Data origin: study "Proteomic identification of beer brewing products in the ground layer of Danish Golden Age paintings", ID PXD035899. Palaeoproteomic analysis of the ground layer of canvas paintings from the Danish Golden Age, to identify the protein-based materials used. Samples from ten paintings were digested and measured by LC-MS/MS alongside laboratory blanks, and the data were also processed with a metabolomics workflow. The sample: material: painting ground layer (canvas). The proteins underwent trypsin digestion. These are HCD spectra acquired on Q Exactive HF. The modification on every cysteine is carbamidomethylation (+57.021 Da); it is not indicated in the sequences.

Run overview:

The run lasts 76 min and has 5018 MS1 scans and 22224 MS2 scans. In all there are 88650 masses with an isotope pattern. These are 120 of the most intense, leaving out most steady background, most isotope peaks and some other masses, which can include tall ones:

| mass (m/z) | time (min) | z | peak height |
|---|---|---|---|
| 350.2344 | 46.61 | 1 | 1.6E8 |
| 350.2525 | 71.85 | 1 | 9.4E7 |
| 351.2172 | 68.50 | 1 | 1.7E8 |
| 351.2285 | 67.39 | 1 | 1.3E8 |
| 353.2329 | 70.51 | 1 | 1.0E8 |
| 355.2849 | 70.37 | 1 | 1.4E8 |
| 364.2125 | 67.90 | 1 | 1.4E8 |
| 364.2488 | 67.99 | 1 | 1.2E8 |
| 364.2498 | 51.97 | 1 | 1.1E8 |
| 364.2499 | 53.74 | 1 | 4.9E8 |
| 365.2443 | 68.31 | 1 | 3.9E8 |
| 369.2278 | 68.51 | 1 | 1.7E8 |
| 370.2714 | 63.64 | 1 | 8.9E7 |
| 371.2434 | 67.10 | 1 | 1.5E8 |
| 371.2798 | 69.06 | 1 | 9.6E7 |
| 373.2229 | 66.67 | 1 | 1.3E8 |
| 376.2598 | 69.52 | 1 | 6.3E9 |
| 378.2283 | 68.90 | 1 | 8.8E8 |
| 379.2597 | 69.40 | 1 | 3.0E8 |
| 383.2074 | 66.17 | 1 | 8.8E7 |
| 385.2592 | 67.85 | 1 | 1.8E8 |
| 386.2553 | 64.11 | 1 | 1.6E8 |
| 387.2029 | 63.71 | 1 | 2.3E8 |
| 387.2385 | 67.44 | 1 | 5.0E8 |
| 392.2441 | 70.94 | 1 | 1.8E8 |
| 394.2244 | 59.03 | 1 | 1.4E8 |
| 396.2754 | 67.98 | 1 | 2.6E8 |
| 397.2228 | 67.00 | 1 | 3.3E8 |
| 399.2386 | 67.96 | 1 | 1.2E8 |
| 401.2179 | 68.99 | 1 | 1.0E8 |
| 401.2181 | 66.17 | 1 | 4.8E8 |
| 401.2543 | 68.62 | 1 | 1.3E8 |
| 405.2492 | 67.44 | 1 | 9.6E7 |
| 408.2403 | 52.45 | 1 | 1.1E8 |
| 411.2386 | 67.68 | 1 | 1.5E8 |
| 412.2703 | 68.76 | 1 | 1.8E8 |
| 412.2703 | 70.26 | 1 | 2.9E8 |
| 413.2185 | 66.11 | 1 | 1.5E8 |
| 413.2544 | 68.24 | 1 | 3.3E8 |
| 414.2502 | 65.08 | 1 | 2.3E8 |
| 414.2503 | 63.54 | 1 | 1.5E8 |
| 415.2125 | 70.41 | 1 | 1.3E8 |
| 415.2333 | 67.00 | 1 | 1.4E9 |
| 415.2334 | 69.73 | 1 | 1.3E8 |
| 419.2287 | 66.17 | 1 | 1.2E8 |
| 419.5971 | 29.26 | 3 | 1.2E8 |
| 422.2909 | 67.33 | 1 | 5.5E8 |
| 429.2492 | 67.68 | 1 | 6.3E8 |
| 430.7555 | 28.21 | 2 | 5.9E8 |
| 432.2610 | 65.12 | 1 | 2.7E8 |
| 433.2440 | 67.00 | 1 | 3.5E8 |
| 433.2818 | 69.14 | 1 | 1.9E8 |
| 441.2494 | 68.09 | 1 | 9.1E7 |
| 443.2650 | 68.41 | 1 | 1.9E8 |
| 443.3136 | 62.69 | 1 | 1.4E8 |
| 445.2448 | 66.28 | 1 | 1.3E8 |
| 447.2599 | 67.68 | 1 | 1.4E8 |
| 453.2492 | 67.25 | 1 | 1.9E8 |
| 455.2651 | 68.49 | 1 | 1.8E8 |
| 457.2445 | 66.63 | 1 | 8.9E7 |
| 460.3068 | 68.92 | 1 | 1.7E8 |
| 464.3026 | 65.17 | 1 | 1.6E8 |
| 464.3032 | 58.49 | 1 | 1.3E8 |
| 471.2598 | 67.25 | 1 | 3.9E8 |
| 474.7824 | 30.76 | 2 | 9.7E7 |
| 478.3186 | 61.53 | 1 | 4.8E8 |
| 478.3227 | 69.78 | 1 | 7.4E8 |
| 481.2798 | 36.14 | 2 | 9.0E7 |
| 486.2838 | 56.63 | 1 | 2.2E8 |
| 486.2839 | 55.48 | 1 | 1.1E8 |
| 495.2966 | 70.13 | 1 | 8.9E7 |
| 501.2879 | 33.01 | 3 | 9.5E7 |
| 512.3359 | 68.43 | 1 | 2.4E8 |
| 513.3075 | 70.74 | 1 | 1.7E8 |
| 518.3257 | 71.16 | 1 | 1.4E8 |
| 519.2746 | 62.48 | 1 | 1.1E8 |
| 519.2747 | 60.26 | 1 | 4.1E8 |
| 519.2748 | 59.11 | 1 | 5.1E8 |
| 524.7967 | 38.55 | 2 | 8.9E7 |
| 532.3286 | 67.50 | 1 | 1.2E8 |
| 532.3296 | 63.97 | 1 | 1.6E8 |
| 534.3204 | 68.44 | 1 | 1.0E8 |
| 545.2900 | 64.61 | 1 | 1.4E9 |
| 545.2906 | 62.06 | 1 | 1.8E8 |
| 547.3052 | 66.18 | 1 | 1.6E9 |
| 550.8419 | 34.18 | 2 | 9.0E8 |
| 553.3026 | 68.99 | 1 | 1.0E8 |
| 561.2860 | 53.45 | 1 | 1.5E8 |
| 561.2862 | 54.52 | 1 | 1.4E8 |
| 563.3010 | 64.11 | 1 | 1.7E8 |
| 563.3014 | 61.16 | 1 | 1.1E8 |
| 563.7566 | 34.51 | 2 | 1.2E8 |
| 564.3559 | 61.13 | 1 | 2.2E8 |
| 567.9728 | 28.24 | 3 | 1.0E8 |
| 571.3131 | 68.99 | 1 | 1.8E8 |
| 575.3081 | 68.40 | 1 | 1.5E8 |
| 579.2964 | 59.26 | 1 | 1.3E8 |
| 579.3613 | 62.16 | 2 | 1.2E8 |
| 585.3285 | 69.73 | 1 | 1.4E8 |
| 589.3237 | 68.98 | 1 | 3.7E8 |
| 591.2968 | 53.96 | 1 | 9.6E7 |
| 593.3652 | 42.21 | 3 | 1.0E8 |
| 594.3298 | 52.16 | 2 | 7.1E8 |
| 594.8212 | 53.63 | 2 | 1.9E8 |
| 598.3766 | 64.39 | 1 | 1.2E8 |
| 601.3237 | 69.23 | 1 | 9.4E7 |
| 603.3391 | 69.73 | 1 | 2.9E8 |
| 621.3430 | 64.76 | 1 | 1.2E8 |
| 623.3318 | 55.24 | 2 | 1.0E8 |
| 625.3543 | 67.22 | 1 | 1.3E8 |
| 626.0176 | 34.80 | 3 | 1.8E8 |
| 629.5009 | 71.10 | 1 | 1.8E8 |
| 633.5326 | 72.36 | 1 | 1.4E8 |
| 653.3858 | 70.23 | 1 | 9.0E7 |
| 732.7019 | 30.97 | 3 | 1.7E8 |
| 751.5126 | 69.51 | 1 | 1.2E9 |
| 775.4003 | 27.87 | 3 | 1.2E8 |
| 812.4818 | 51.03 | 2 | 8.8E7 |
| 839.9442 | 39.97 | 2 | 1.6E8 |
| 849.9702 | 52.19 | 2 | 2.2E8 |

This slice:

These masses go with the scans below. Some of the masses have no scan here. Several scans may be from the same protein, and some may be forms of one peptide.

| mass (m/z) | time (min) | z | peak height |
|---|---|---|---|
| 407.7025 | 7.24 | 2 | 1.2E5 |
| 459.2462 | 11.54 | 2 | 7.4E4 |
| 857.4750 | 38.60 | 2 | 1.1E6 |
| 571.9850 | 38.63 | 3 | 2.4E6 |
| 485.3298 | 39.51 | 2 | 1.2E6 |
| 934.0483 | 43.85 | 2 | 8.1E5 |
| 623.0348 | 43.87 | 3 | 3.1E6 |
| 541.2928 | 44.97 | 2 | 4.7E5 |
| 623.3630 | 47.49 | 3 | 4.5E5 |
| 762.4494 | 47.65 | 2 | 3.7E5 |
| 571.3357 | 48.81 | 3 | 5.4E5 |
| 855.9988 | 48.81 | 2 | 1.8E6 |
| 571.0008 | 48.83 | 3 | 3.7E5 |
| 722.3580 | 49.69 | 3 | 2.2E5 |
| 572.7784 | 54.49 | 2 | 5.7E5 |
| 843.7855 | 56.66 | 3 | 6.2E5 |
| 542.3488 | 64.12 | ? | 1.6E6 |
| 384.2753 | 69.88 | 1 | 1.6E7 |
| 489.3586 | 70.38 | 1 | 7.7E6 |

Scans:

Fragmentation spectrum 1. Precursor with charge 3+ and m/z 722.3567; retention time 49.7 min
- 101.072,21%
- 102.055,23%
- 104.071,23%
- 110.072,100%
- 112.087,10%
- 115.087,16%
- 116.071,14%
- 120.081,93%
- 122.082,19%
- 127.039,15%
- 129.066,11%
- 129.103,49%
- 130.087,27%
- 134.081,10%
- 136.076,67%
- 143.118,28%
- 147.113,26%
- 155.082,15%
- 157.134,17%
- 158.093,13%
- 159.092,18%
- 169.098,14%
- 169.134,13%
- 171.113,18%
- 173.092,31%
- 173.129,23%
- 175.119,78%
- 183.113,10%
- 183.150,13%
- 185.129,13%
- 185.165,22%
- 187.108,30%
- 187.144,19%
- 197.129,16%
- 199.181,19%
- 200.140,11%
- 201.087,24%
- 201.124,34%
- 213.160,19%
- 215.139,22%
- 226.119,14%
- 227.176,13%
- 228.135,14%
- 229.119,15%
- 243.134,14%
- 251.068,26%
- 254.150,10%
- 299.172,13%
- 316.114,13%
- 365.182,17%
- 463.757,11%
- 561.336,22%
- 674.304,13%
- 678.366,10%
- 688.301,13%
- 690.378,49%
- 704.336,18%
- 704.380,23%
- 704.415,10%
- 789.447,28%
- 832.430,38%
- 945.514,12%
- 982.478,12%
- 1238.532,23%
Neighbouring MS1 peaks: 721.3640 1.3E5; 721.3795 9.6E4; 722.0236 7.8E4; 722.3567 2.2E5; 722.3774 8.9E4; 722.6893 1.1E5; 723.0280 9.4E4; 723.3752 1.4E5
Top hit: AEDFQ[Deamidated]DRFIDHVETTLAR selected as M+1, probability 90%
Protein: Glycogen phosphorylase (GPH1, P06738, Saccharomyces cerevisiae)
Peak identities:
- 101.072,21% = none
- 102.055,23% = immonium E
- 104.071,23% = none
- 110.072,100% = immonium H
- 112.087,10% = immonium R-NH3
- 115.087,16% = none
- 116.071,14% = none
- 120.081,93% = immonium F
- 122.082,19% = none
- 127.039,15% = none
- 129.066,11% = none
- 129.103,49% = none
- 130.087,27% = none
- 134.081,10% = none
- 136.076,67% = none
- 143.118,28% = none
- 147.113,26% = none
- 155.082,15% = none
- 157.134,17% = none
- 158.093,13% = y1-NH3
- 159.092,18% = none
- 169.098,14% = none
- 169.134,13% = none
- 171.113,18% = none
- 173.092,31% = a2
- 173.129,23% = none
- 175.119,78% = y1
- 183.113,10% = none
- 183.150,13% = none
- 185.129,13% = none
- 185.165,22% = none
- 187.108,30% = none
- 187.144,19% = none
- 197.129,16% = none
- 199.181,19% = none
- 200.140,11% = none
- 201.087,24% = b2
- 201.124,34% = none
- 213.160,19% = none
- 215.139,22% = none
- 226.119,14% = none
- 227.176,13% = none
- 228.135,14% = none
- 229.119,15% = none
- 243.134,14% = none
- 251.068,26% = none
- 254.150,10% = none
- 299.172,13% = none
- 316.114,13% = b3
- 365.182,17% = none
- 463.757,11% = y8(2+)
- 561.336,22% = y5
- 674.304,13% = none
- 678.366,10% = none
- 688.301,13% = b11(2+)
- 690.378,49% = y6
- 704.336,18% = none
- 704.380,23% = none
- 704.415,10% = none
- 789.447,28% = y7
- 832.430,38% = none
- 945.514,12% = none
- 982.478,12% = y16(2+)
- 1238.532,23% = b10

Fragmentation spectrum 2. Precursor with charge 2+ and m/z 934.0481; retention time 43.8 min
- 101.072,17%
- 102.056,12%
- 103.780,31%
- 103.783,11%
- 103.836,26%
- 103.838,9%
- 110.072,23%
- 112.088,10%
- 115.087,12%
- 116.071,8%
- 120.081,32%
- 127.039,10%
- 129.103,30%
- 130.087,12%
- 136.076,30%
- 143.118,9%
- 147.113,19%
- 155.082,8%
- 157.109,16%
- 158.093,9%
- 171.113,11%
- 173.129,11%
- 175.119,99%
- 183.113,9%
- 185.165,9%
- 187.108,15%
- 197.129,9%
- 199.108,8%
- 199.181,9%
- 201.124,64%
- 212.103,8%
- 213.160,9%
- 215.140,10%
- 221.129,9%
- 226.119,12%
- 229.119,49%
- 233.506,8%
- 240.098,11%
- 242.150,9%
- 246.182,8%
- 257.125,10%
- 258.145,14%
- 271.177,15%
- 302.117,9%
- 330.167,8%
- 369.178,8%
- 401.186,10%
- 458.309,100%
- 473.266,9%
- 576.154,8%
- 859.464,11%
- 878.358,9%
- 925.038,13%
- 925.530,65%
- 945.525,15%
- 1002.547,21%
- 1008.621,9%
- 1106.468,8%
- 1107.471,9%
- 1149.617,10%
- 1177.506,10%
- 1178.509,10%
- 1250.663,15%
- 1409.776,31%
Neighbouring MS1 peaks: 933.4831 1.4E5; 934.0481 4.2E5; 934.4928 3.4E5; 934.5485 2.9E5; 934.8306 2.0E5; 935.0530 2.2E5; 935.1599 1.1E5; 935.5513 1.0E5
Top hit: RLVAGLLGVESAQDAVIR, probability 60%; alternatively anything else, probability 40%
Protein: Desiccation-related protein PCC13-62 (CFC21_017269, A0A9R1E0R1, Triticum aestivum), if the peptide is right
Peak identities:
- 101.072,17% = immonium Q
- 102.056,12% = immonium E
- 103.780,31% = none
- 103.783,11% = none
- 103.836,26% = none
- 103.838,9% = none
- 110.072,23% = none
- 112.088,10% = immonium R-NH3
- 115.087,12% = none
- 116.071,8% = none
- 120.081,32% = none
- 127.039,10% = none
- 129.103,30% = none
- 130.087,12% = none
- 136.076,30% = none
- 143.118,9% = none
- 147.113,19% = none
- 155.082,8% = none
- 157.109,16% = y1-H2O
- 158.093,9% = y1-NH3
- 171.113,11% = none
- 173.129,11% = none
- 175.119,99% = y1
- 183.113,9% = none
- 185.165,9% = none
- 187.108,15% = none
- 197.129,9% = none
- 199.108,8% = none
- 199.181,9% = none
- 201.124,64% = none
- 212.103,8% = none
- 213.160,9% = none
- 215.140,10% = none
- 221.129,9% = none
- 226.119,12% = none
- 229.119,49% = none
- 233.506,8% = none
- 240.098,11% = none
- 242.150,9% = int(AGL)
- 246.182,8% = none
- 257.125,10% = none
- 258.145,14% = none
- 271.177,15% = y2-NH3
- 302.117,9% = none
- 330.167,8% = none
- 369.178,8% = none
- 401.186,10% = none
- 458.309,100% = y4
- 473.266,9% = none
- 576.154,8% = none
- 859.464,11% = y8
- 878.358,9% = none
- 925.038,13% = parent-H2O(2+)
- 925.530,65% = parent-NH3(2+)
- 945.525,15% = none
- 1002.547,21% = none
- 1008.621,9% = b10
- 1106.468,8% = none
- 1107.471,9% = none
- 1149.617,10% = none
- 1177.506,10% = none
- 1178.509,10% = none
- 1250.663,15% = none
- 1409.776,31% = b14

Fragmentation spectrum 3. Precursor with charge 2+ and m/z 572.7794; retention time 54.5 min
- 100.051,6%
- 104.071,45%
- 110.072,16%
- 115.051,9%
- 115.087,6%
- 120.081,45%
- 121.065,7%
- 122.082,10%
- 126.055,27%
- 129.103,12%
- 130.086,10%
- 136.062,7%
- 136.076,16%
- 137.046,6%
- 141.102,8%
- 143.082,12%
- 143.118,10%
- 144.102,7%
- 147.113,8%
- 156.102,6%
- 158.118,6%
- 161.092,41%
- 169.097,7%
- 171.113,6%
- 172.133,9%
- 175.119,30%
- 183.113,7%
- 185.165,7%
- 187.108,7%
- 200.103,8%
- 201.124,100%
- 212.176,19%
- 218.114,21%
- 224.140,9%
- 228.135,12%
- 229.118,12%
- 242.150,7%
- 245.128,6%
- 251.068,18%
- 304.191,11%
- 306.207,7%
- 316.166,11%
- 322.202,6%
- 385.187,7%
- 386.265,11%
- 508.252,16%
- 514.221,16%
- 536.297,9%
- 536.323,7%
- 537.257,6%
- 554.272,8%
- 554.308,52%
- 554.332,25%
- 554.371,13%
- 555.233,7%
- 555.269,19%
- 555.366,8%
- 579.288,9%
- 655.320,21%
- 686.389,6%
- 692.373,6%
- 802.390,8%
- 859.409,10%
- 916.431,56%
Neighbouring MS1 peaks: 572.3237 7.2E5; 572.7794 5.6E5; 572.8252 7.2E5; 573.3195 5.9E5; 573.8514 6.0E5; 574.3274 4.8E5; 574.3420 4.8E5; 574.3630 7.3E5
Top hit: DLGGFFGFQ[Deamidated]R, probability 95%
Protein: Hordoindoline-A (HINA, Q9M4E3, Hordeum vulgare)
Peak identities:
- 100.051,6% = none
- 104.071,45% = none
- 110.072,16% = none
- 115.051,9% = none
- 115.087,6% = none
- 120.081,45% = immonium F
- 121.065,7% = none
- 122.082,10% = none
- 126.055,27% = none
- 129.103,12% = none
- 130.086,10% = none
- 136.062,7% = none
- 136.076,16% = none
- 137.046,6% = none
- 141.102,8% = none
- 143.082,12% = none
- 143.118,10% = none
- 144.102,7% = none
- 147.113,8% = none
- 156.102,6% = none
- 158.118,6% = none
- 161.092,41% = none
- 169.097,7% = none
- 171.113,6% = none
- 172.133,9% = none
- 175.119,30% = y1
- 183.113,7% = none
- 185.165,7% = none
- 187.108,7% = none
- 200.103,8% = none
- 201.124,100% = a2
- 212.176,19% = none
- 218.114,21% = none
- 224.140,9% = none
- 228.135,12% = int(LGG)
- 229.118,12% = b2
- 242.150,7% = none
- 245.128,6% = none
- 251.068,18% = none
- 304.191,11% = none
- 306.207,7% = none
- 316.166,11% = none
- 322.202,6% = none
- 385.187,7% = none
- 386.265,11% = none
- 508.252,16% = y4
- 514.221,16% = none
- 536.297,9% = none
- 536.323,7% = none
- 537.257,6% = none
- 554.272,8% = none
- 554.308,52% = none
- 554.332,25% = none
- 554.371,13% = none
- 555.233,7% = none
- 555.269,19% = none
- 555.366,8% = none
- 579.288,9% = none
- 655.320,21% = y5
- 686.389,6% = none
- 692.373,6% = none
- 802.390,8% = y6
- 859.409,10% = y7
- 916.431,56% = y8

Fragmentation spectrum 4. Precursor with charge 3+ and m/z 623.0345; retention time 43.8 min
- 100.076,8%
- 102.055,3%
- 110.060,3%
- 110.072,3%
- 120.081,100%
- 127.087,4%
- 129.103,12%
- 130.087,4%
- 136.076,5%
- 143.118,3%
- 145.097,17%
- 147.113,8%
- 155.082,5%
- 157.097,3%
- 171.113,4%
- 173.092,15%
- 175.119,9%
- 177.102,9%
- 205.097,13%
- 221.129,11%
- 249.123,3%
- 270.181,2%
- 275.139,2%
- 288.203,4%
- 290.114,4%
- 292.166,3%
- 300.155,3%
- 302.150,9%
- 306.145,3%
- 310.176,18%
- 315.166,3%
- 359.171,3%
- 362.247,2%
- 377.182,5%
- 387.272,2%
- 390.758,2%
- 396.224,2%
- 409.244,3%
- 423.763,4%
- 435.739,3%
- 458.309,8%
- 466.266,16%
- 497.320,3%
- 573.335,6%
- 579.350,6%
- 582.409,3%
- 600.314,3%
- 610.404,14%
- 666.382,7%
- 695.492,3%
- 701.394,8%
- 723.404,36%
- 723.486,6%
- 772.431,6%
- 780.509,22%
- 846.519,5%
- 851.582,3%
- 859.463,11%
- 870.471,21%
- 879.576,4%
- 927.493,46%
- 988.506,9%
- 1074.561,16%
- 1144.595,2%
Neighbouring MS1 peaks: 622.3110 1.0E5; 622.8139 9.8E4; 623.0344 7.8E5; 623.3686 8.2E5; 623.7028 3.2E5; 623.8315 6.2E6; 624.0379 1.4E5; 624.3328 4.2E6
Top hit: RLVAGLLGVESAQDAVIR, probability 99%
Protein: Desiccation-related protein PCC13-62 (CFC21_017269, A0A9R1E0R1, Triticum aestivum)
Peak identities:
- 100.076,8% = none
- 102.055,3% = immonium E
- 110.060,3% = none
- 110.072,3% = none
- 120.081,100% = none
- 127.087,4% = b2-NH3(2+)
- 129.103,12% = none
- 130.087,4% = none
- 136.076,5% = none
- 143.118,3% = none
- 145.097,17% = none
- 147.113,8% = none
- 155.082,5% = none
- 157.097,3% = none
- 171.113,4% = none
- 173.092,15% = none
- 175.119,9% = y1
- 177.102,9% = none
- 205.097,13% = none
- 221.129,11% = none
- 249.123,3% = none
- 270.181,2% = int(LGV)
- 275.139,2% = none
- 288.203,4% = y2
- 290.114,4% = none
- 292.166,3% = none
- 300.155,3% = none
- 302.150,9% = none
- 306.145,3% = none
- 310.176,18% = none
- 315.166,3% = none
- 359.171,3% = none
- 362.247,2% = b7(2+)
- 377.182,5% = none
- 387.272,2% = y3
- 390.758,2% = b8(2+)
- 396.224,2% = none
- 409.244,3% = none
- 423.763,4% = none
- 435.739,3% = none
- 458.309,8% = y4
- 466.266,16% = none
- 497.320,3% = b5
- 573.335,6% = y5
- 579.350,6% = none
- 582.409,3% = a6
- 600.314,3% = none
- 610.404,14% = b6
- 666.382,7% = none
- 695.492,3% = a7
- 701.394,8% = y6
- 723.404,36% = none
- 723.486,6% = b7
- 772.431,6% = y7
- 780.509,22% = b8
- 846.519,5% = none
- 851.582,3% = a9
- 859.463,11% = y8
- 870.471,21% = none
- 879.576,4% = b9
- 927.493,46% = none
- 988.506,9% = y9
- 1074.561,16% = none
- 1144.595,2% = y11

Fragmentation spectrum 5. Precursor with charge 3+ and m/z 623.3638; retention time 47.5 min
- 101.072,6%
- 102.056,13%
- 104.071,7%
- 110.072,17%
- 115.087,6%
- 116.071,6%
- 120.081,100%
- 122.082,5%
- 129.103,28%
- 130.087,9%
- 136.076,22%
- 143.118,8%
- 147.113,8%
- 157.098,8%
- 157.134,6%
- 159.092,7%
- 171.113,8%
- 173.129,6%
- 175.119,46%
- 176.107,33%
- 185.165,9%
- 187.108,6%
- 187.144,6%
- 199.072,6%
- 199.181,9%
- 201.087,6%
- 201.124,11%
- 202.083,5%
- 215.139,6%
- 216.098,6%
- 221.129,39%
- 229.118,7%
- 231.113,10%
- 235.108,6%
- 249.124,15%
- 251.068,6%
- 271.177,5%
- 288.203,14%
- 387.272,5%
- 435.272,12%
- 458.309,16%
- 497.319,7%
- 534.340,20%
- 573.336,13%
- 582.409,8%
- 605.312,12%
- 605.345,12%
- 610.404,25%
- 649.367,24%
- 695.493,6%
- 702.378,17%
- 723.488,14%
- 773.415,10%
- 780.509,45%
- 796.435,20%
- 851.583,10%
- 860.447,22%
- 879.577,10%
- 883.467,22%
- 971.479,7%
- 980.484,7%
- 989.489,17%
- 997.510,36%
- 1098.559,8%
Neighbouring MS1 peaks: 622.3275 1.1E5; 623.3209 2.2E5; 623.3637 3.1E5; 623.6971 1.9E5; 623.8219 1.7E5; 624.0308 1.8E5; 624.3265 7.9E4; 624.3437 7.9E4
Relative to scan 4, this peptide measures about 0.99 Da heavier. Shared peaks include that scan's b7, b8, b9, y1, y2, y3, y4 and y5. Shifted by that mass: that scan's y6 to 702.38, y7 to 773.42, y8 to 860.45, y9 to 989.49.
Top hit: RLVAGLLGVESAQ[Deamidated]DAVIR, probability 99%
Protein: Desiccation-related protein PCC13-62 (CFC21_017269, A0A9R1E0R1, Triticum aestivum)
Peak identities:
- 101.072,6% = none
- 102.056,13% = immonium E
- 104.071,7% = none
- 110.072,17% = none
- 115.087,6% = none
- 116.071,6% = none
- 120.081,100% = none
- 122.082,5% = none
- 129.103,28% = none
- 130.087,9% = none
- 136.076,22% = none
- 143.118,8% = none
- 147.113,8% = none
- 157.098,8% = none
- 157.134,6% = none
- 159.092,7% = none
- 171.113,8% = none
- 173.129,6% = none
- 175.119,46% = y1
- 176.107,33% = none
- 185.165,9% = none
- 187.108,6% = none
- 187.144,6% = none
- 199.072,6% = none
- 199.181,9% = none
- 201.087,6% = none
- 201.124,11% = none
- 202.083,5% = none
- 215.139,6% = none
- 216.098,6% = none
- 221.129,39% = none
- 229.118,7% = none
- 231.113,10% = none
- 235.108,6% = none
- 249.124,15% = none
- 251.068,6% = none
- 271.177,5% = y2-NH3
- 288.203,14% = y2
- 387.272,5% = y3
- 435.272,12% = none
- 458.309,16% = y4
- 497.319,7% = b5
- 534.340,20% = none
- 573.336,13% = y5
- 582.409,8% = a6
- 605.312,12% = none
- 605.345,12% = none
- 610.404,25% = b6
- 649.367,24% = none
- 695.493,6% = a7
- 702.378,17% = y6
- 723.488,14% = b7
- 773.415,10% = y7
- 780.509,45% = b8
- 796.435,20% = none
- 851.583,10% = a9
- 860.447,22% = y8
- 879.577,10% = b9
- 883.467,22% = none
- 971.479,7% = y9-H2O
- 980.484,7% = none
- 989.489,17% = y9
- 997.510,36% = none
- 1098.559,8% = none

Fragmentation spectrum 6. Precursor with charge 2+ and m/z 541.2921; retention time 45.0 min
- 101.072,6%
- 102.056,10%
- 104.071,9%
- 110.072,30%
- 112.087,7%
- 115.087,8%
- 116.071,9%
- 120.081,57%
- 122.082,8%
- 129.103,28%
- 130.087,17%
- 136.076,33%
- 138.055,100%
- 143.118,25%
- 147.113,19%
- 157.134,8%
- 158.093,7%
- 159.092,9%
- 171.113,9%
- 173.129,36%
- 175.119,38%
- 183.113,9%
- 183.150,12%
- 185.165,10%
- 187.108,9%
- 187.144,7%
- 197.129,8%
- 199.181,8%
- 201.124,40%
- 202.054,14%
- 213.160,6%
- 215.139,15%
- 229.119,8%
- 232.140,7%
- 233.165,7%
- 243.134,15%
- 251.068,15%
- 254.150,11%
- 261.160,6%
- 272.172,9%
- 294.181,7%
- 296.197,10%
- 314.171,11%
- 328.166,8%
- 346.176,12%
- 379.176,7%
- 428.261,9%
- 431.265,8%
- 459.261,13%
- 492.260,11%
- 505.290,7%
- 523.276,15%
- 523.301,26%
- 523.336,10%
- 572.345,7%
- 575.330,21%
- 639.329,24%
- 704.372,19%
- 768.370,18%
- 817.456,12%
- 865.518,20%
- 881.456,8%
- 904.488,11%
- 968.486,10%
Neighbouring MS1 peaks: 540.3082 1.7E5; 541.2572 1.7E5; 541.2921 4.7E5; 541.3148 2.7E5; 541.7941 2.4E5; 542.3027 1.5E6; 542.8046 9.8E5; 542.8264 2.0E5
Top hit: LSLEFLM[Oxidation]GR, probability 99%
Protein: Glycogen phosphorylase (GPH1, P06738, Saccharomyces cerevisiae)
Peak identities:
- 101.072,6% = none
- 102.056,10% = immonium E
- 104.071,9% = none
- 110.072,30% = none
- 112.087,7% = immonium R-NH3
- 115.087,8% = none
- 116.071,9% = none
- 120.081,57% = immonium F
- 122.082,8% = none
- 129.103,28% = none
- 130.087,17% = none
- 136.076,33% = none
- 138.055,100% = none
- 143.118,25% = none
- 147.113,19% = none
- 157.134,8% = none
- 158.093,7% = y1-NH3
- 159.092,9% = none
- 171.113,9% = none
- 173.129,36% = a2
- 175.119,38% = y1
- 183.113,9% = b2-H2O
- 183.150,12% = none
- 185.165,10% = none
- 187.108,9% = none
- 187.144,7% = none
- 197.129,8% = none
- 199.181,8% = none
- 201.124,40% = b2
- 202.054,14% = none
- 213.160,6% = none
- 215.139,15% = none
- 229.119,8% = none
- 232.140,7% = y2
- 233.165,7% = none
- 243.134,15% = none
- 251.068,15% = none
- 254.150,11% = none
- 261.160,6% = none
- 272.172,9% = none
- 294.181,7% = none
- 296.197,10% = b3-H2O
- 314.171,11% = none
- 328.166,8% = none
- 346.176,12% = none
- 379.176,7% = y3
- 428.261,9% = y4-CH4SO
- 431.265,8% = none
- 459.261,13% = none
- 492.260,11% = y4
- 505.290,7% = none
- 523.276,15% = none
- 523.301,26% = none
- 523.336,10% = none
- 572.345,7% = none
- 575.330,21% = y5-CH4SO
- 639.329,24% = y5
- 704.372,19% = y6-CH4SO
- 768.370,18% = y6
- 817.456,12% = y7-CH4SO
- 865.518,20% = none
- 881.456,8% = y7
- 904.488,11% = y8-CH4SO
- 968.486,10% = y8

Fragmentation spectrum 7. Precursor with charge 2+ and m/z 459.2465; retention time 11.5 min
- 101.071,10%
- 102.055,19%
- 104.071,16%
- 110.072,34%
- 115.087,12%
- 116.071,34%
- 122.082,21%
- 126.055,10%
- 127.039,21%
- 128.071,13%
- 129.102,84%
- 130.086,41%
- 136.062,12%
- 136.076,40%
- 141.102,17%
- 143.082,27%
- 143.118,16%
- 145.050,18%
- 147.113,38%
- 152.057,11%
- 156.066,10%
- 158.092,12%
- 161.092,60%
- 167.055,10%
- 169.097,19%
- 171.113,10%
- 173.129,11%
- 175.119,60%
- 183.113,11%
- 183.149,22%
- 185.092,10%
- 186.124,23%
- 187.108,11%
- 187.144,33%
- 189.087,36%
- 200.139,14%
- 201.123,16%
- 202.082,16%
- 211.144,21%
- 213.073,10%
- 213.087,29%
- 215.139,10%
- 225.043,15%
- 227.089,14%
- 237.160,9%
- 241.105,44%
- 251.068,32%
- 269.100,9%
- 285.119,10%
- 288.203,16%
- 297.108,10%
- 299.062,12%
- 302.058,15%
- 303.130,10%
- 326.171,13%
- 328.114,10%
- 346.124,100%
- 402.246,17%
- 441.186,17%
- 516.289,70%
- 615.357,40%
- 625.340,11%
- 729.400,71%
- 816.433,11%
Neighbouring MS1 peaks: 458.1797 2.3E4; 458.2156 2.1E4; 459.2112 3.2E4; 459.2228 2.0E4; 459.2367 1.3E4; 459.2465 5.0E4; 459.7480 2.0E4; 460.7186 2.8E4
Top hit: TSNVNNLR, probability 99%
Protein: Glycogen phosphorylase (GPH1, P06738, Saccharomyces cerevisiae)
Peak identities:
- 101.071,10% = none
- 102.055,19% = none
- 104.071,16% = none
- 110.072,34% = none
- 115.087,12% = none
- 116.071,34% = none
- 122.082,21% = none
- 126.055,10% = none
- 127.039,21% = none
- 128.071,13% = none
- 129.102,84% = none
- 130.086,41% = none
- 136.062,12% = none
- 136.076,40% = none
- 141.102,17% = none
- 143.082,27% = none
- 143.118,16% = none
- 145.050,18% = none
- 147.113,38% = none
- 152.057,11% = none
- 156.066,10% = none
- 158.092,12% = y1-NH3
- 161.092,60% = a2
- 167.055,10% = none
- 169.097,19% = none
- 171.113,10% = none
- 173.129,11% = none
- 175.119,60% = y1
- 183.113,11% = none
- 183.149,22% = none
- 185.092,10% = none
- 186.124,23% = none
- 187.108,11% = none
- 187.144,33% = none
- 189.087,36% = b2
- 200.139,14% = none
- 201.123,16% = none
- 202.082,16% = none
- 211.144,21% = none
- 213.073,10% = none
- 213.087,29% = none
- 215.139,10% = none
- 225.043,15% = none
- 227.089,14% = none
- 237.160,9% = none
- 241.105,44% = none
- 251.068,32% = none
- 269.100,9% = none
- 285.119,10% = b3-H2O
- 288.203,16% = y2
- 297.108,10% = none
- 299.062,12% = none
- 302.058,15% = none
- 303.130,10% = b3
- 326.171,13% = none
- 328.114,10% = none
- 346.124,100% = none
- 402.246,17% = y3
- 441.186,17% = none
- 516.289,70% = y4
- 615.357,40% = y5
- 625.340,11% = none
- 729.400,71% = y6
- 816.433,11% = y7

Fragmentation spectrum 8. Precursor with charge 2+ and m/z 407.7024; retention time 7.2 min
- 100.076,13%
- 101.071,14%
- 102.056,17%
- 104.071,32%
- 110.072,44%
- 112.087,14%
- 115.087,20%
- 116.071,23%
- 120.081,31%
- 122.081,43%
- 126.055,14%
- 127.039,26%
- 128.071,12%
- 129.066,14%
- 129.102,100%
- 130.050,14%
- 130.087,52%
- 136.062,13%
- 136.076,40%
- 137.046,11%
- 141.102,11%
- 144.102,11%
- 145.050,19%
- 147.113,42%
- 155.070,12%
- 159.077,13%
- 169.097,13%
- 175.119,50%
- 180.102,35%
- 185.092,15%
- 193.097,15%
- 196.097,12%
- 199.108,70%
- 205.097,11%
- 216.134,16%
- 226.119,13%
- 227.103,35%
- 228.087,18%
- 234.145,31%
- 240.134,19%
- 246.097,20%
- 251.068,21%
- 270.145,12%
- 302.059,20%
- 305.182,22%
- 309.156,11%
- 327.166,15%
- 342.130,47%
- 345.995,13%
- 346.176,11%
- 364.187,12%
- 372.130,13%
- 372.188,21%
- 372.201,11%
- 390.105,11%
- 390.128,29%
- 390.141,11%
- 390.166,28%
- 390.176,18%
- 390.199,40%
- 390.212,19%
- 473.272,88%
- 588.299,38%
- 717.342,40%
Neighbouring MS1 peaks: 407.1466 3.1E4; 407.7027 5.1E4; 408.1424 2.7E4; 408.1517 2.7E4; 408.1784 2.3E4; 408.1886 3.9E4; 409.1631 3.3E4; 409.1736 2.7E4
Top hit: PEDPAASK, probability 99%
Protein: Glycogen phosphorylase (GPH1, P06738, Saccharomyces cerevisiae)
Peak identities:
- 100.076,13% = none
- 101.071,14% = none
- 102.056,17% = immonium E
- 104.071,32% = none
- 110.072,44% = none
- 112.087,14% = none
- 115.087,20% = none
- 116.071,23% = none
- 120.081,31% = none
- 122.081,43% = none
- 126.055,14% = none
- 127.039,26% = none
- 128.071,12% = none
- 129.066,14% = none
- 129.102,100% = y1-H2O
- 130.050,14% = none
- 130.087,52% = y1-NH3
- 136.062,13% = none
- 136.076,40% = none
- 137.046,11% = none
- 141.102,11% = none
- 144.102,11% = none
- 145.050,19% = none
- 147.113,42% = y1
- 155.070,12% = none
- 159.077,13% = none
- 169.097,13% = none
- 175.119,50% = none
- 180.102,35% = y4-NH3(2+)
- 185.092,15% = none
- 193.097,15% = none
- 196.097,12% = none
- 199.108,70% = a2
- 205.097,11% = none
- 216.134,16% = y2-H2O
- 226.119,13% = none
- 227.103,35% = b2
- 228.087,18% = none
- 234.145,31% = y2
- 240.134,19% = int(PAA)
- 246.097,20% = none
- 251.068,21% = none
- 270.145,12% = none
- 302.059,20% = none
- 305.182,22% = y3
- 309.156,11% = none
- 327.166,15% = int(PAAS)
- 342.130,47% = b3
- 345.995,13% = none
- 346.176,11% = none
- 364.187,12% = none
- 372.130,13% = none
- 372.188,21% = none
- 372.201,11% = none
- 390.105,11% = none
- 390.128,29% = none
- 390.141,11% = none
- 390.166,28% = none
- 390.176,18% = none
- 390.199,40% = none
- 390.212,19% = none
- 473.272,88% = y5
- 588.299,38% = y6
- 717.342,40% = y7

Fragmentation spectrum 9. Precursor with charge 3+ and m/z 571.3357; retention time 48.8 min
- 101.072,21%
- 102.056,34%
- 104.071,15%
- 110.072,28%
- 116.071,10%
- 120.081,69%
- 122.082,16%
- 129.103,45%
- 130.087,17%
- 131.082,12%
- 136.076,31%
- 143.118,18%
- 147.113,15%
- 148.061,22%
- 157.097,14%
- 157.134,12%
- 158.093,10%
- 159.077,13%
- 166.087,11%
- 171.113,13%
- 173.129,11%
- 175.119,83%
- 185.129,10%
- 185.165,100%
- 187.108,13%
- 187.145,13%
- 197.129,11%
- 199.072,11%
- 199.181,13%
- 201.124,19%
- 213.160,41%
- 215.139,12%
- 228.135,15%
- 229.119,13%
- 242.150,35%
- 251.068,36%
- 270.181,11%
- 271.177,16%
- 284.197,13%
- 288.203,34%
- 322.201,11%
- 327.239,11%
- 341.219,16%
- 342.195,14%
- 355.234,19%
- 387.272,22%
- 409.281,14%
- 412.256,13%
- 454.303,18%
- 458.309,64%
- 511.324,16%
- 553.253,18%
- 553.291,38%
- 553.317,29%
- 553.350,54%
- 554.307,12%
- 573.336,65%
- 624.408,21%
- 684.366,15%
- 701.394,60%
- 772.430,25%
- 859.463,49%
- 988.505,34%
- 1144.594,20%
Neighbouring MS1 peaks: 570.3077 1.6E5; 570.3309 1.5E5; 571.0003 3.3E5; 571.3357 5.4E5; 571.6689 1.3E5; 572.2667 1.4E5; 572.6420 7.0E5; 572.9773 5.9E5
Top hit: LVAGLLGVESAQDAVIR selected as M+1, probability 99%
Protein: Desiccation-related protein PCC13-62 (CFC21_017269, A0A9R1E0R1, Triticum aestivum)
Peak identities:
- 101.072,21% = immonium Q
- 102.056,34% = immonium E
- 104.071,15% = none
- 110.072,28% = none
- 116.071,10% = none
- 120.081,69% = none
- 122.082,16% = none
- 129.103,45% = int(GV-CO)
- 130.087,17% = none
- 131.082,12% = int(SA-CO)
- 136.076,31% = none
- 143.118,18% = int(VA-CO)
- 147.113,15% = none
- 148.061,22% = none
- 157.097,14% = int(GV)
- 157.134,12% = none
- 158.093,10% = y1-NH3
- 159.077,13% = int(SA)
- 166.087,11% = none
- 171.113,13% = int(VA)
- 173.129,11% = none
- 175.119,83% = y1
- 185.129,10% = none
- 185.165,100% = a2
- 187.108,13% = none
- 187.145,13% = none
- 197.129,11% = none
- 199.072,11% = none
- 199.181,13% = none
- 201.124,19% = int(VE-CO)
- 213.160,41% = b2
- 215.139,12% = none
- 228.135,15% = int(VAG)
- 229.119,13% = int(VE)
- 242.150,35% = int(AGL)
- 251.068,36% = none
- 270.181,11% = int(LGV)
- 271.177,16% = y2-NH3
- 284.197,13% = b3
- 288.203,34% = y2
- 322.201,11% = none
- 327.239,11% = none
- 341.219,16% = b4
- 342.195,14% = y6-H2O(2+)
- 355.234,19% = int(AGLL)
- 387.272,22% = y3
- 409.281,14% = none
- 412.256,13% = none
- 454.303,18% = b5
- 458.309,64% = y4
- 511.324,16% = none
- 553.253,18% = none
- 553.291,38% = none
- 553.317,29% = none
- 553.350,54% = none
- 554.307,12% = none
- 573.336,65% = y5
- 624.408,21% = b7
- 684.366,15% = y6-NH3
- 701.394,60% = y6
- 772.430,25% = y7
- 859.463,49% = y8
- 988.505,34% = y9
- 1144.594,20% = y11

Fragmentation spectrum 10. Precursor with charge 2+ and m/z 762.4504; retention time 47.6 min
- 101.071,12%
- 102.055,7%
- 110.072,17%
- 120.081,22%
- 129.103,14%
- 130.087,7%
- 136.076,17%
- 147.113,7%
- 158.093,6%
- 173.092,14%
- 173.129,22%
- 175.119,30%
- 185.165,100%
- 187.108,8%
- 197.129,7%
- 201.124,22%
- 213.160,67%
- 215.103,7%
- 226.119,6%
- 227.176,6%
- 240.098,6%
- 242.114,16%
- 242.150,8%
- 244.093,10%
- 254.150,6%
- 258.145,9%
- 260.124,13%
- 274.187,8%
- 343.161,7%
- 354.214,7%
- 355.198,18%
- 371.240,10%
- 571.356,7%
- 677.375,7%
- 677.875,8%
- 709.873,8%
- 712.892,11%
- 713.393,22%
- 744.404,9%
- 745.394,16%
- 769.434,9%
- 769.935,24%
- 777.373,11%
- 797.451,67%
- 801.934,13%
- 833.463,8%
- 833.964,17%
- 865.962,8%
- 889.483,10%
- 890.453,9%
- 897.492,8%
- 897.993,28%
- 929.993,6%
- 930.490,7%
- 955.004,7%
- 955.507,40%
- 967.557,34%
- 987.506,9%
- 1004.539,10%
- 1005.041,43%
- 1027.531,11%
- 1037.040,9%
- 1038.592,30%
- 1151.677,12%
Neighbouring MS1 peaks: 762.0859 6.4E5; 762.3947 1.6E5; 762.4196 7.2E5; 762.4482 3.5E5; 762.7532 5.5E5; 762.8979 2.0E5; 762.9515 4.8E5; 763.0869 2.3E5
Top hit: TASLLAGIPETVPVR, probability 99%
Protein: acetyl-CoA C-acyltransferase (CFC21_094613, A0A9R1MWS8, Triticum aestivum)
Peak identities:
- 101.071,12% = none
- 102.055,7% = immonium E
- 110.072,17% = none
- 120.081,22% = none
- 129.103,14% = none
- 130.087,7% = none
- 136.076,17% = none
- 147.113,7% = none
- 158.093,6% = y1-NH3
- 173.092,14% = b2
- 173.129,22% = none
- 175.119,30% = y1
- 185.165,100% = none
- 187.108,8% = none
- 197.129,7% = none
- 201.124,22% = none
- 213.160,67% = none
- 215.103,7% = none
- 226.119,6% = none
- 227.176,6% = none
- 240.098,6% = none
- 242.114,16% = b3-H2O
- 242.150,8% = int(LAG)
- 244.093,10% = none
- 254.150,6% = none
- 258.145,9% = none
- 260.124,13% = b3
- 274.187,8% = y2
- 343.161,7% = none
- 354.214,7% = y3-NH3
- 355.198,18% = b4-H2O
- 371.240,10% = y3
- 571.356,7% = y5
- 677.375,7% = none
- 677.875,8% = none
- 709.873,8% = none
- 712.892,11% = none
- 713.393,22% = none
- 744.404,9% = none
- 745.394,16% = none
- 769.434,9% = none
- 769.935,24% = none
- 777.373,11% = none
- 797.451,67% = y7
- 801.934,13% = none
- 833.463,8% = none
- 833.964,17% = none
- 865.962,8% = none
- 889.483,10% = none
- 890.453,9% = none
- 897.492,8% = none
- 897.993,28% = none
- 929.993,6% = none
- 930.490,7% = none
- 955.004,7% = none
- 955.507,40% = none
- 967.557,34% = y9
- 987.506,9% = none
- 1004.539,10% = none
- 1005.041,43% = none
- 1027.531,11% = none
- 1037.040,9% = none
- 1038.592,30% = y10
- 1151.677,12% = y11

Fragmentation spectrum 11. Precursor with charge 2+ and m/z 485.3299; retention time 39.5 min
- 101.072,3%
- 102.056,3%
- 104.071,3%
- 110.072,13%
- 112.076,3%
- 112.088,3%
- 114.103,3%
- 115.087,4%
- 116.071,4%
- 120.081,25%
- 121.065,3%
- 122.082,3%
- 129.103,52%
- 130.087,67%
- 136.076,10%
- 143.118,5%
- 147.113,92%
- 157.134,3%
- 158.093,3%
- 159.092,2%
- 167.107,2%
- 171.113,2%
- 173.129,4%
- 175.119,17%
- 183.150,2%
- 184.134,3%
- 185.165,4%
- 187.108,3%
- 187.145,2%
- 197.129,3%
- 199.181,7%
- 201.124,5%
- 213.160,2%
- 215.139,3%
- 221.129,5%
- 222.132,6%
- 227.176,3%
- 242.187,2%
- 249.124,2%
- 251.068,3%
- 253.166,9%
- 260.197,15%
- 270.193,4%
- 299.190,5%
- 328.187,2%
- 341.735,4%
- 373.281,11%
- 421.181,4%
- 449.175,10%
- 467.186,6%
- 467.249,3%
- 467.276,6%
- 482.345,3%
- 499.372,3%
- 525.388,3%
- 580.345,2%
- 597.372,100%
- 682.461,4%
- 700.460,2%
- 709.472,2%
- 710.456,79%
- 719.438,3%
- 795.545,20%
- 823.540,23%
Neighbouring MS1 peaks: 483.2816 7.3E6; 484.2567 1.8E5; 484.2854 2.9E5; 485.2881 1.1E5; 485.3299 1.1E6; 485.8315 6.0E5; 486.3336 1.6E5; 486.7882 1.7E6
Top hit: IRLVDLIK, probability 65%; alternatively anything else, probability 35%
Protein: Glycogen phosphorylase (GPH1, P06738, Saccharomyces cerevisiae), if the peptide is right
Peak identities:
- 101.072,3% = none
- 102.056,3% = none
- 104.071,3% = none
- 110.072,13% = none
- 112.076,3% = none
- 112.088,3% = immonium R-NH3
- 114.103,3% = none
- 115.087,4% = none
- 116.071,4% = none
- 120.081,25% = none
- 121.065,3% = none
- 122.082,3% = none
- 129.103,52% = y1-H2O
- 130.087,67% = y1-NH3
- 136.076,10% = none
- 143.118,5% = none
- 147.113,92% = y1
- 157.134,3% = none
- 158.093,3% = none
- 159.092,2% = none
- 167.107,2% = none
- 171.113,2% = none
- 173.129,4% = none
- 175.119,17% = none
- 183.150,2% = none
- 184.134,3% = none
- 185.165,4% = int(LV-CO)
- 187.108,3% = none
- 187.145,2% = none
- 197.129,3% = none
- 199.181,7% = int(LI-CO)
- 201.124,5% = none
- 213.160,2% = int(LV)
- 215.139,3% = none
- 221.129,5% = none
- 222.132,6% = none
- 227.176,3% = int(LI)
- 242.187,2% = y2-H2O
- 249.124,2% = none
- 251.068,3% = none
- 253.166,9% = b2-NH3
- 260.197,15% = y2
- 270.193,4% = b2
- 299.190,5% = b5(2+)
- 328.187,2% = int(LVD)
- 341.735,4% = none
- 373.281,11% = y3
- 421.181,4% = none
- 449.175,10% = none
- 467.186,6% = none
- 467.249,3% = none
- 467.276,6% = none
- 482.345,3% = b4
- 499.372,3% = none
- 525.388,3% = none
- 580.345,2% = b5-NH3
- 597.372,100% = b5
- 682.461,4% = a6
- 700.460,2% = y6
- 709.472,2% = none
- 710.456,79% = b6
- 719.438,3% = none
- 795.545,20% = a7
- 823.540,23% = b7

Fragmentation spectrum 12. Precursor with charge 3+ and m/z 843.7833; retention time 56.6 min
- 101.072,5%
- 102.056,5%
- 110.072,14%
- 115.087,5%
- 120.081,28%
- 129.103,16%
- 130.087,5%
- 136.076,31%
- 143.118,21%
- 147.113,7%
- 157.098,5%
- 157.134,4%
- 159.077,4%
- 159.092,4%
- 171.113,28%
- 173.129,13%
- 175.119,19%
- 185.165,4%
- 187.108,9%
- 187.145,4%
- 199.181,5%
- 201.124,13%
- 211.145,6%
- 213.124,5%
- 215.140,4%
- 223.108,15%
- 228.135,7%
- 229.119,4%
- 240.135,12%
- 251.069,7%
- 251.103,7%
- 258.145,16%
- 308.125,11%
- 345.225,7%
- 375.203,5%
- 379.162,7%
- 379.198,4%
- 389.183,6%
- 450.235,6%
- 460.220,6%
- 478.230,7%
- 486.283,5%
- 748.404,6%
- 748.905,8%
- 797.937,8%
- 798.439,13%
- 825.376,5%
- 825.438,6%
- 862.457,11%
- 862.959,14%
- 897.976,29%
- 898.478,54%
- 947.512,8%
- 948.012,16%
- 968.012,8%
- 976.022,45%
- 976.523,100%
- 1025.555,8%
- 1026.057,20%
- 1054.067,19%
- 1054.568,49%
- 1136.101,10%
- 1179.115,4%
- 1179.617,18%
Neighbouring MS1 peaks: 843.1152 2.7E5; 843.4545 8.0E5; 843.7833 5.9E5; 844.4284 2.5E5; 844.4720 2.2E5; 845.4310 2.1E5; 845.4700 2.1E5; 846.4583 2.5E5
Top hit: VASYGVGVAEVTAHISELRNELGR selected as M+2, probability 85%; alternatively anything else, probability 15%
Protein: Desiccation-related protein PCC13-62 (CFC21_017269, A0A9R1E0R1, Triticum aestivum)
Peak identities:
- 101.072,5% = none
- 102.056,5% = immonium E
- 110.072,14% = immonium H
- 115.087,5% = none
- 120.081,28% = none
- 129.103,16% = none
- 130.087,5% = none
- 136.076,31% = immonium Y
- 143.118,21% = a2
- 147.113,7% = none
- 157.098,5% = none
- 157.134,4% = none
- 159.077,4% = none
- 159.092,4% = none
- 171.113,28% = b2
- 173.129,13% = none
- 175.119,19% = y1
- 185.165,4% = none
- 187.108,9% = none
- 187.145,4% = none
- 199.181,5% = none
- 201.124,13% = none
- 211.145,6% = none
- 213.124,5% = none
- 215.140,4% = none
- 223.108,15% = none
- 228.135,7% = int(GVA)
- 229.119,4% = none
- 240.135,12% = b3-H2O
- 251.069,7% = none
- 251.103,7% = none
- 258.145,16% = b3
- 308.125,11% = int(SYG)
- 345.225,7% = y3
- 375.203,5% = none
- 379.162,7% = int(ASYG)
- 379.198,4% = none
- 389.183,6% = none
- 450.235,6% = a5
- 460.220,6% = b5-H2O
- 478.230,7% = b5
- 486.283,5% = none
- 748.404,6% = y13(2+)
- 748.905,8% = y13(2+) iso1
- 797.937,8% = y14(2+)
- 798.439,13% = y14(2+) iso1
- 825.376,5% = none
- 825.438,6% = none
- 862.457,11% = y15(2+)
- 862.959,14% = y15(2+) iso1
- 897.976,29% = y16(2+)
- 898.478,54% = y16(2+) iso1
- 947.512,8% = y17(2+)
- 948.012,16% = y17(2+) iso1
- 968.012,8% = none
- 976.022,45% = y18(2+)
- 976.523,100% = y18(2+) iso1
- 1025.555,8% = y19(2+)
- 1026.057,20% = y19(2+) iso1
- 1054.067,19% = y20(2+)
- 1054.568,49% = y20(2+) iso1
- 1136.101,10% = none
- 1179.115,4% = y22(2+)
- 1179.617,18% = y22(2+) iso1

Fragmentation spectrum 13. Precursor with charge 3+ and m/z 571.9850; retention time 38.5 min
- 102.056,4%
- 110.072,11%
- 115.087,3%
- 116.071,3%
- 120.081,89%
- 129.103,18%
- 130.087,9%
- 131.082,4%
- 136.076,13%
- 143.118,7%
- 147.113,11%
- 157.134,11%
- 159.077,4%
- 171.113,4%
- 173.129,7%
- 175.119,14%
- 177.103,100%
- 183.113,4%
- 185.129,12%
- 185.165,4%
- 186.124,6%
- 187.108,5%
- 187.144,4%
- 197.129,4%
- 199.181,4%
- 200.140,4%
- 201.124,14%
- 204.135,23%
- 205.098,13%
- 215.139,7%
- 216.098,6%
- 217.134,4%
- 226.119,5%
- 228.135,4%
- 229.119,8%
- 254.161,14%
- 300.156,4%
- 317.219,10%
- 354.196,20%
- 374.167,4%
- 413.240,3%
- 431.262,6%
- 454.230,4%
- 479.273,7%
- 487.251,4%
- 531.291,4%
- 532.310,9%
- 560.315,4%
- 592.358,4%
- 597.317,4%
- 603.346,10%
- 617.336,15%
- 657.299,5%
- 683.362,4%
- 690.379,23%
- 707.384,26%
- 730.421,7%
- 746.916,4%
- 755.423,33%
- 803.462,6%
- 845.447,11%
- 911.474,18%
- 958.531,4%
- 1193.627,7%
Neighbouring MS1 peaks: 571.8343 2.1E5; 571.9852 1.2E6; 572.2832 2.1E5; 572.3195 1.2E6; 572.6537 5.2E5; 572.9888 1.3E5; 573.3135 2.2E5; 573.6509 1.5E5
Top hit: GFPRPQLDISATNIGK, probability 99%
Protein: Desiccation-related protein PCC13-62 (CFC21_017269, A0A9R1E0R1, Triticum aestivum)
Peak identities:
- 102.056,4% = none
- 110.072,11% = none
- 115.087,3% = none
- 116.071,3% = none
- 120.081,89% = immonium F
- 129.103,18% = y1-H2O
- 130.087,9% = y1-NH3
- 131.082,4% = int(SA-CO)
- 136.076,13% = none
- 143.118,7% = int(IG-CO)
- 147.113,11% = y1
- 157.134,11% = none
- 159.077,4% = int(SA)
- 171.113,4% = int(IG)
- 173.129,7% = int(IS-CO)
- 175.119,14% = none
- 177.103,100% = a2
- 183.113,4% = int(IS-H2O)
- 185.129,12% = none
- 185.165,4% = none
- 186.124,6% = y2-H2O
- 187.108,5% = y2-NH3
- 187.144,4% = none
- 197.129,4% = none
- 199.181,4% = none
- 200.140,4% = int(NI-CO)
- 201.124,14% = int(IS)
- 204.135,23% = y2
- 205.098,13% = b2
- 215.139,7% = none
- 216.098,6% = int(TN)
- 217.134,4% = none
- 226.119,5% = int(PQ)
- 228.135,4% = int(NI)
- 229.119,8% = int(LD)
- 254.161,14% = int(PR)
- 300.156,4% = none
- 317.219,10% = y3
- 354.196,20% = none
- 374.167,4% = int(SATN)
- 413.240,3% = none
- 431.262,6% = y4
- 454.230,4% = int(PQLD)
- 479.273,7% = int(PRPQ)
- 487.251,4% = none
- 531.291,4% = none
- 532.310,9% = y5
- 560.315,4% = none
- 592.358,4% = int(PRPQL)
- 597.317,4% = none
- 603.346,10% = y6
- 617.336,15% = none
- 657.299,5% = none
- 683.362,4% = b6
- 690.379,23% = y7
- 707.384,26% = int(PRPQLD)
- 730.421,7% = none
- 746.916,4% = y14-NH3(2+)
- 755.423,33% = y14(2+)
- 803.462,6% = y8
- 845.447,11% = none
- 911.474,18% = b8
- 958.531,4% = none
- 1193.627,7% = none

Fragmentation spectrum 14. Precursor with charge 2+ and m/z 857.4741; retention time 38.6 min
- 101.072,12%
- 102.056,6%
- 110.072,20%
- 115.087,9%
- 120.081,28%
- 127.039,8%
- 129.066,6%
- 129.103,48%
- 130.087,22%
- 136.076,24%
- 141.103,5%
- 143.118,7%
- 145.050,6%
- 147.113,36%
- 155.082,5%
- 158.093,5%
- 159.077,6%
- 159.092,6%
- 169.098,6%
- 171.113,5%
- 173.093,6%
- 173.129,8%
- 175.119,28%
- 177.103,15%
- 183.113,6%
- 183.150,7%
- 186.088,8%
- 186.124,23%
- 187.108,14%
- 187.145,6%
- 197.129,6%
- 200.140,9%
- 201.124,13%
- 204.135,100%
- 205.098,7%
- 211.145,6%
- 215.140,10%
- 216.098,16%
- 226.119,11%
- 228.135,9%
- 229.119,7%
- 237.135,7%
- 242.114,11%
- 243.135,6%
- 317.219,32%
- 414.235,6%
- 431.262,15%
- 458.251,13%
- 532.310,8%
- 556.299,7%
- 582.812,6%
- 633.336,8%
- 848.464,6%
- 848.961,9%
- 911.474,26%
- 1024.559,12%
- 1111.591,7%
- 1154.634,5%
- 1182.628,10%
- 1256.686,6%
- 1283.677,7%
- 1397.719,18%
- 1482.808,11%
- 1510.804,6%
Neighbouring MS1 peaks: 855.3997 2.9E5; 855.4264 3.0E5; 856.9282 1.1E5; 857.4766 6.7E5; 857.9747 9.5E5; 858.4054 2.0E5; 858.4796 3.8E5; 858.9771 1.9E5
Same neutral mass as scan 13, in a different charge state and at about the same time. Shared peaks include scan 13's b2, b8, y1, y2, y3, y4 and y5.
Top hit: GFPRPQLDISATNIGK, probability 99%
Protein: Desiccation-related protein PCC13-62 (CFC21_017269, A0A9R1E0R1, Triticum aestivum)
Peak identities:
- 101.072,12% = immonium Q
- 102.056,6% = none
- 110.072,20% = none
- 115.087,9% = none
- 120.081,28% = immonium F
- 127.039,8% = none
- 129.066,6% = none
- 129.103,48% = y1-H2O
- 130.087,22% = y1-NH3
- 136.076,24% = none
- 141.103,5% = none
- 143.118,7% = int(IG-CO)
- 145.050,6% = none
- 147.113,36% = y1
- 155.082,5% = int(AT-H2O)
- 158.093,5% = none
- 159.077,6% = int(SA)
- 159.092,6% = none
- 169.098,6% = none
- 171.113,5% = int(IG)
- 173.093,6% = int(AT)
- 173.129,8% = int(IS-CO)
- 175.119,28% = none
- 177.103,15% = a2
- 183.113,6% = int(IS-H2O)
- 183.150,7% = none
- 186.088,8% = none
- 186.124,23% = y2-H2O
- 187.108,14% = y2-NH3
- 187.145,6% = none
- 197.129,6% = none
- 200.140,9% = int(NI-CO)
- 201.124,13% = int(IS)
- 204.135,100% = y2
- 205.098,7% = b2
- 211.145,6% = none
- 215.140,10% = none
- 216.098,16% = int(TN)
- 226.119,11% = int(PQ)
- 228.135,9% = int(NI)
- 229.119,7% = int(LD)
- 237.135,7% = none
- 242.114,11% = none
- 243.135,6% = none
- 317.219,32% = y3
- 414.235,6% = y4-NH3
- 431.262,15% = y4
- 458.251,13% = b4
- 532.310,8% = y5
- 556.299,7% = b10(2+)
- 582.812,6% = b11-H2O(2+)
- 633.336,8% = b12-H2O(2+)
- 848.464,6% = parent-H2O(2+)
- 848.961,9% = parent-NH3(2+)
- 911.474,26% = b8
- 1024.559,12% = b9
- 1111.591,7% = b10
- 1154.634,5% = a11
- 1182.628,10% = b11
- 1256.686,6% = y12
- 1283.677,7% = b12
- 1397.719,18% = b13
- 1482.808,11% = a14
- 1510.804,6% = b14

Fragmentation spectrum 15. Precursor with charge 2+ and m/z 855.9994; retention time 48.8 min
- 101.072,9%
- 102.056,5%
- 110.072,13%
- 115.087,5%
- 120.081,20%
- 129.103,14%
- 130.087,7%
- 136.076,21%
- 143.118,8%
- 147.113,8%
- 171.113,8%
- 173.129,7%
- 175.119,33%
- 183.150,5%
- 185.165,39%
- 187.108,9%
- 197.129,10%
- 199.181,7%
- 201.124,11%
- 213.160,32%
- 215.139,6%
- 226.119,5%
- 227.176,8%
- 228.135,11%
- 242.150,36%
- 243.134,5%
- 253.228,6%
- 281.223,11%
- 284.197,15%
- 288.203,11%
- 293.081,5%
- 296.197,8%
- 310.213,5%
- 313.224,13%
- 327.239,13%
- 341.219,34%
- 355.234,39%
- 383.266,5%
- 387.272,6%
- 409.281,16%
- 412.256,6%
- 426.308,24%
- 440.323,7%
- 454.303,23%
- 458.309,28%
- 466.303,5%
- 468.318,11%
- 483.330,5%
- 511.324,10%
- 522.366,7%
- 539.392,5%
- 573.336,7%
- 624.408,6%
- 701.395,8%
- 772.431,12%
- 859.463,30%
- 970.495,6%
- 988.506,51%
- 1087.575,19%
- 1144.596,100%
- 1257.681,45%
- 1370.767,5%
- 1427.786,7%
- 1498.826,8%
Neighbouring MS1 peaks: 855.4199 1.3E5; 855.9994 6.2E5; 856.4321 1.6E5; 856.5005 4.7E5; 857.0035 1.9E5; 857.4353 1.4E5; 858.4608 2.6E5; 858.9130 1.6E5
Against scan 4, the neutral mass is about 156.10 Da lighter. Recurring here: that scan's y3, y4, y5, y6, y7, y8, y9 and y11. Moved by the same mass: that scan's b5 to 341.22 (b4 here), b6 to 454.30 (b5 here), b8 to 624.41 (b7 here).
Top hit: LVAGLLGVESAQDAVIR, probability 99%
Protein: Desiccation-related protein PCC13-62 (CFC21_017269, A0A9R1E0R1, Triticum aestivum)
Peak identities:
- 101.072,9% = immonium Q
- 102.056,5% = immonium E
- 110.072,13% = none
- 115.087,5% = none
- 120.081,20% = none
- 129.103,14% = none
- 130.087,7% = none
- 136.076,21% = none
- 143.118,8% = int(VA-CO)
- 147.113,8% = none
- 171.113,8% = int(VA)
- 173.129,7% = none
- 175.119,33% = y1
- 183.150,5% = none
- 185.165,39% = a2
- 187.108,9% = none
- 197.129,10% = none
- 199.181,7% = int(LL-CO)
- 201.124,11% = none
- 213.160,32% = b2
- 215.139,6% = none
- 226.119,5% = none
- 227.176,8% = int(LL)
- 228.135,11% = int(VAG)
- 242.150,36% = int(AGL)
- 243.134,5% = none
- 253.228,6% = none
- 281.223,11% = none
- 284.197,15% = b3
- 288.203,11% = y2
- 293.081,5% = none
- 296.197,8% = none
- 310.213,5% = none
- 313.224,13% = a4
- 327.239,13% = none
- 341.219,34% = b4
- 355.234,39% = int(AGLL)
- 383.266,5% = int(LLGV)
- 387.272,6% = y3
- 409.281,16% = none
- 412.256,6% = none
- 426.308,24% = a5
- 440.323,7% = none
- 454.303,23% = b5
- 458.309,28% = y4
- 466.303,5% = none
- 468.318,11% = none
- 483.330,5% = none
- 511.324,10% = none
- 522.366,7% = none
- 539.392,5% = none
- 573.336,7% = y5
- 624.408,6% = b7
- 701.395,8% = y6
- 772.431,12% = y7
- 859.463,30% = y8
- 970.495,6% = y9-H2O
- 988.506,51% = y9
- 1087.575,19% = y10
- 1144.596,100% = y11
- 1257.681,45% = y12
- 1370.767,5% = y13
- 1427.786,7% = y14
- 1498.826,8% = y15

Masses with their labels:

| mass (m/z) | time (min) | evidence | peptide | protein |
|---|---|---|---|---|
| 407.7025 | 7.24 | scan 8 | PEDPAASK | GPH1 |
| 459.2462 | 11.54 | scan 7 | TSNVNNLR | GPH1 |
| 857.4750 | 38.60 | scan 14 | GFPRPQLDISATNIGK | Desiccation-related protein PCC13-62 (A0A9R1E0R1) |
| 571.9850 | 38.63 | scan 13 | GFPRPQLDISATNIGK | Desiccation-related protein PCC13-62 (A0A9R1E0R1) |
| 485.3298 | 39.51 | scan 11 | IRLVDLIK (uncertain) | GPH1, if the peptide is right |
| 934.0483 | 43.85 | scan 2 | RLVAGLLGVESAQDAVIR (uncertain) | Desiccation-related protein PCC13-62 (A0A9R1E0R1), if the peptide is right |
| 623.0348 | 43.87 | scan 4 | RLVAGLLGVESAQDAVIR | Desiccation-related protein PCC13-62 (A0A9R1E0R1) |
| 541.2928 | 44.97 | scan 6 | LSLEFLM[Oxidation]GR | GPH1 |
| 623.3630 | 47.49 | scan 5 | RLVAGLLGVESAQ[Deamidated]DAVIR | Desiccation-related protein PCC13-62 (A0A9R1E0R1) |
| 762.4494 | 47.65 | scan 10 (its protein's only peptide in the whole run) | TASLLAGIPETVPVR | acetyl-CoA C-acyltransferase (A0A9R1MWS8) (rests on one peptide) |
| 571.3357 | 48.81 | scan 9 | LVAGLLGVESAQDAVIR selected as M+1 | Desiccation-related protein PCC13-62 (A0A9R1E0R1) |
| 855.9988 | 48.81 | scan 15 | LVAGLLGVESAQDAVIR | Desiccation-related protein PCC13-62 (A0A9R1E0R1) |
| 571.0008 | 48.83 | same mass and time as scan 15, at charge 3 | LVAGLLGVESAQDAVIR | Desiccation-related protein PCC13-62 (A0A9R1E0R1) |
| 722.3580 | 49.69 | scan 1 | AEDFQ[Deamidated]DRFIDHVETTLAR selected as M+1 | GPH1 |
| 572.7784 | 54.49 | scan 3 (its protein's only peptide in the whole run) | DLGGFFGFQ[Deamidated]R | HINA (rests on one peptide) |
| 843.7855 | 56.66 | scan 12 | VASYGVGVAEVTAHISELRNELGR selected as M+2 | Desiccation-related protein PCC13-62 (A0A9R1E0R1) |
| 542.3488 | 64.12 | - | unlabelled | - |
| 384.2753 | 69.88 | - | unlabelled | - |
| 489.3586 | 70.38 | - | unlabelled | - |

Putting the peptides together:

- Scans 1, 6, 7 and 8: 4 peptides of Glycogen phosphorylase (GPH1, P06738, Saccharomyces cerevisiae). These scans cover residues 64-81, 125-133, 147-154 and 294-301 of its 902 residues. Scan 11 may belong here too.
- Scans 4, 5, 9, 12, 13, 14 and 15: 4 peptides of Desiccation-related protein PCC13-62 (CFC21_017269, A0A9R1E0R1, Triticum aestivum). These scans cover residues 127-142, 194-211 and 222-245 of its 317 residues. Scan 2 may belong here too.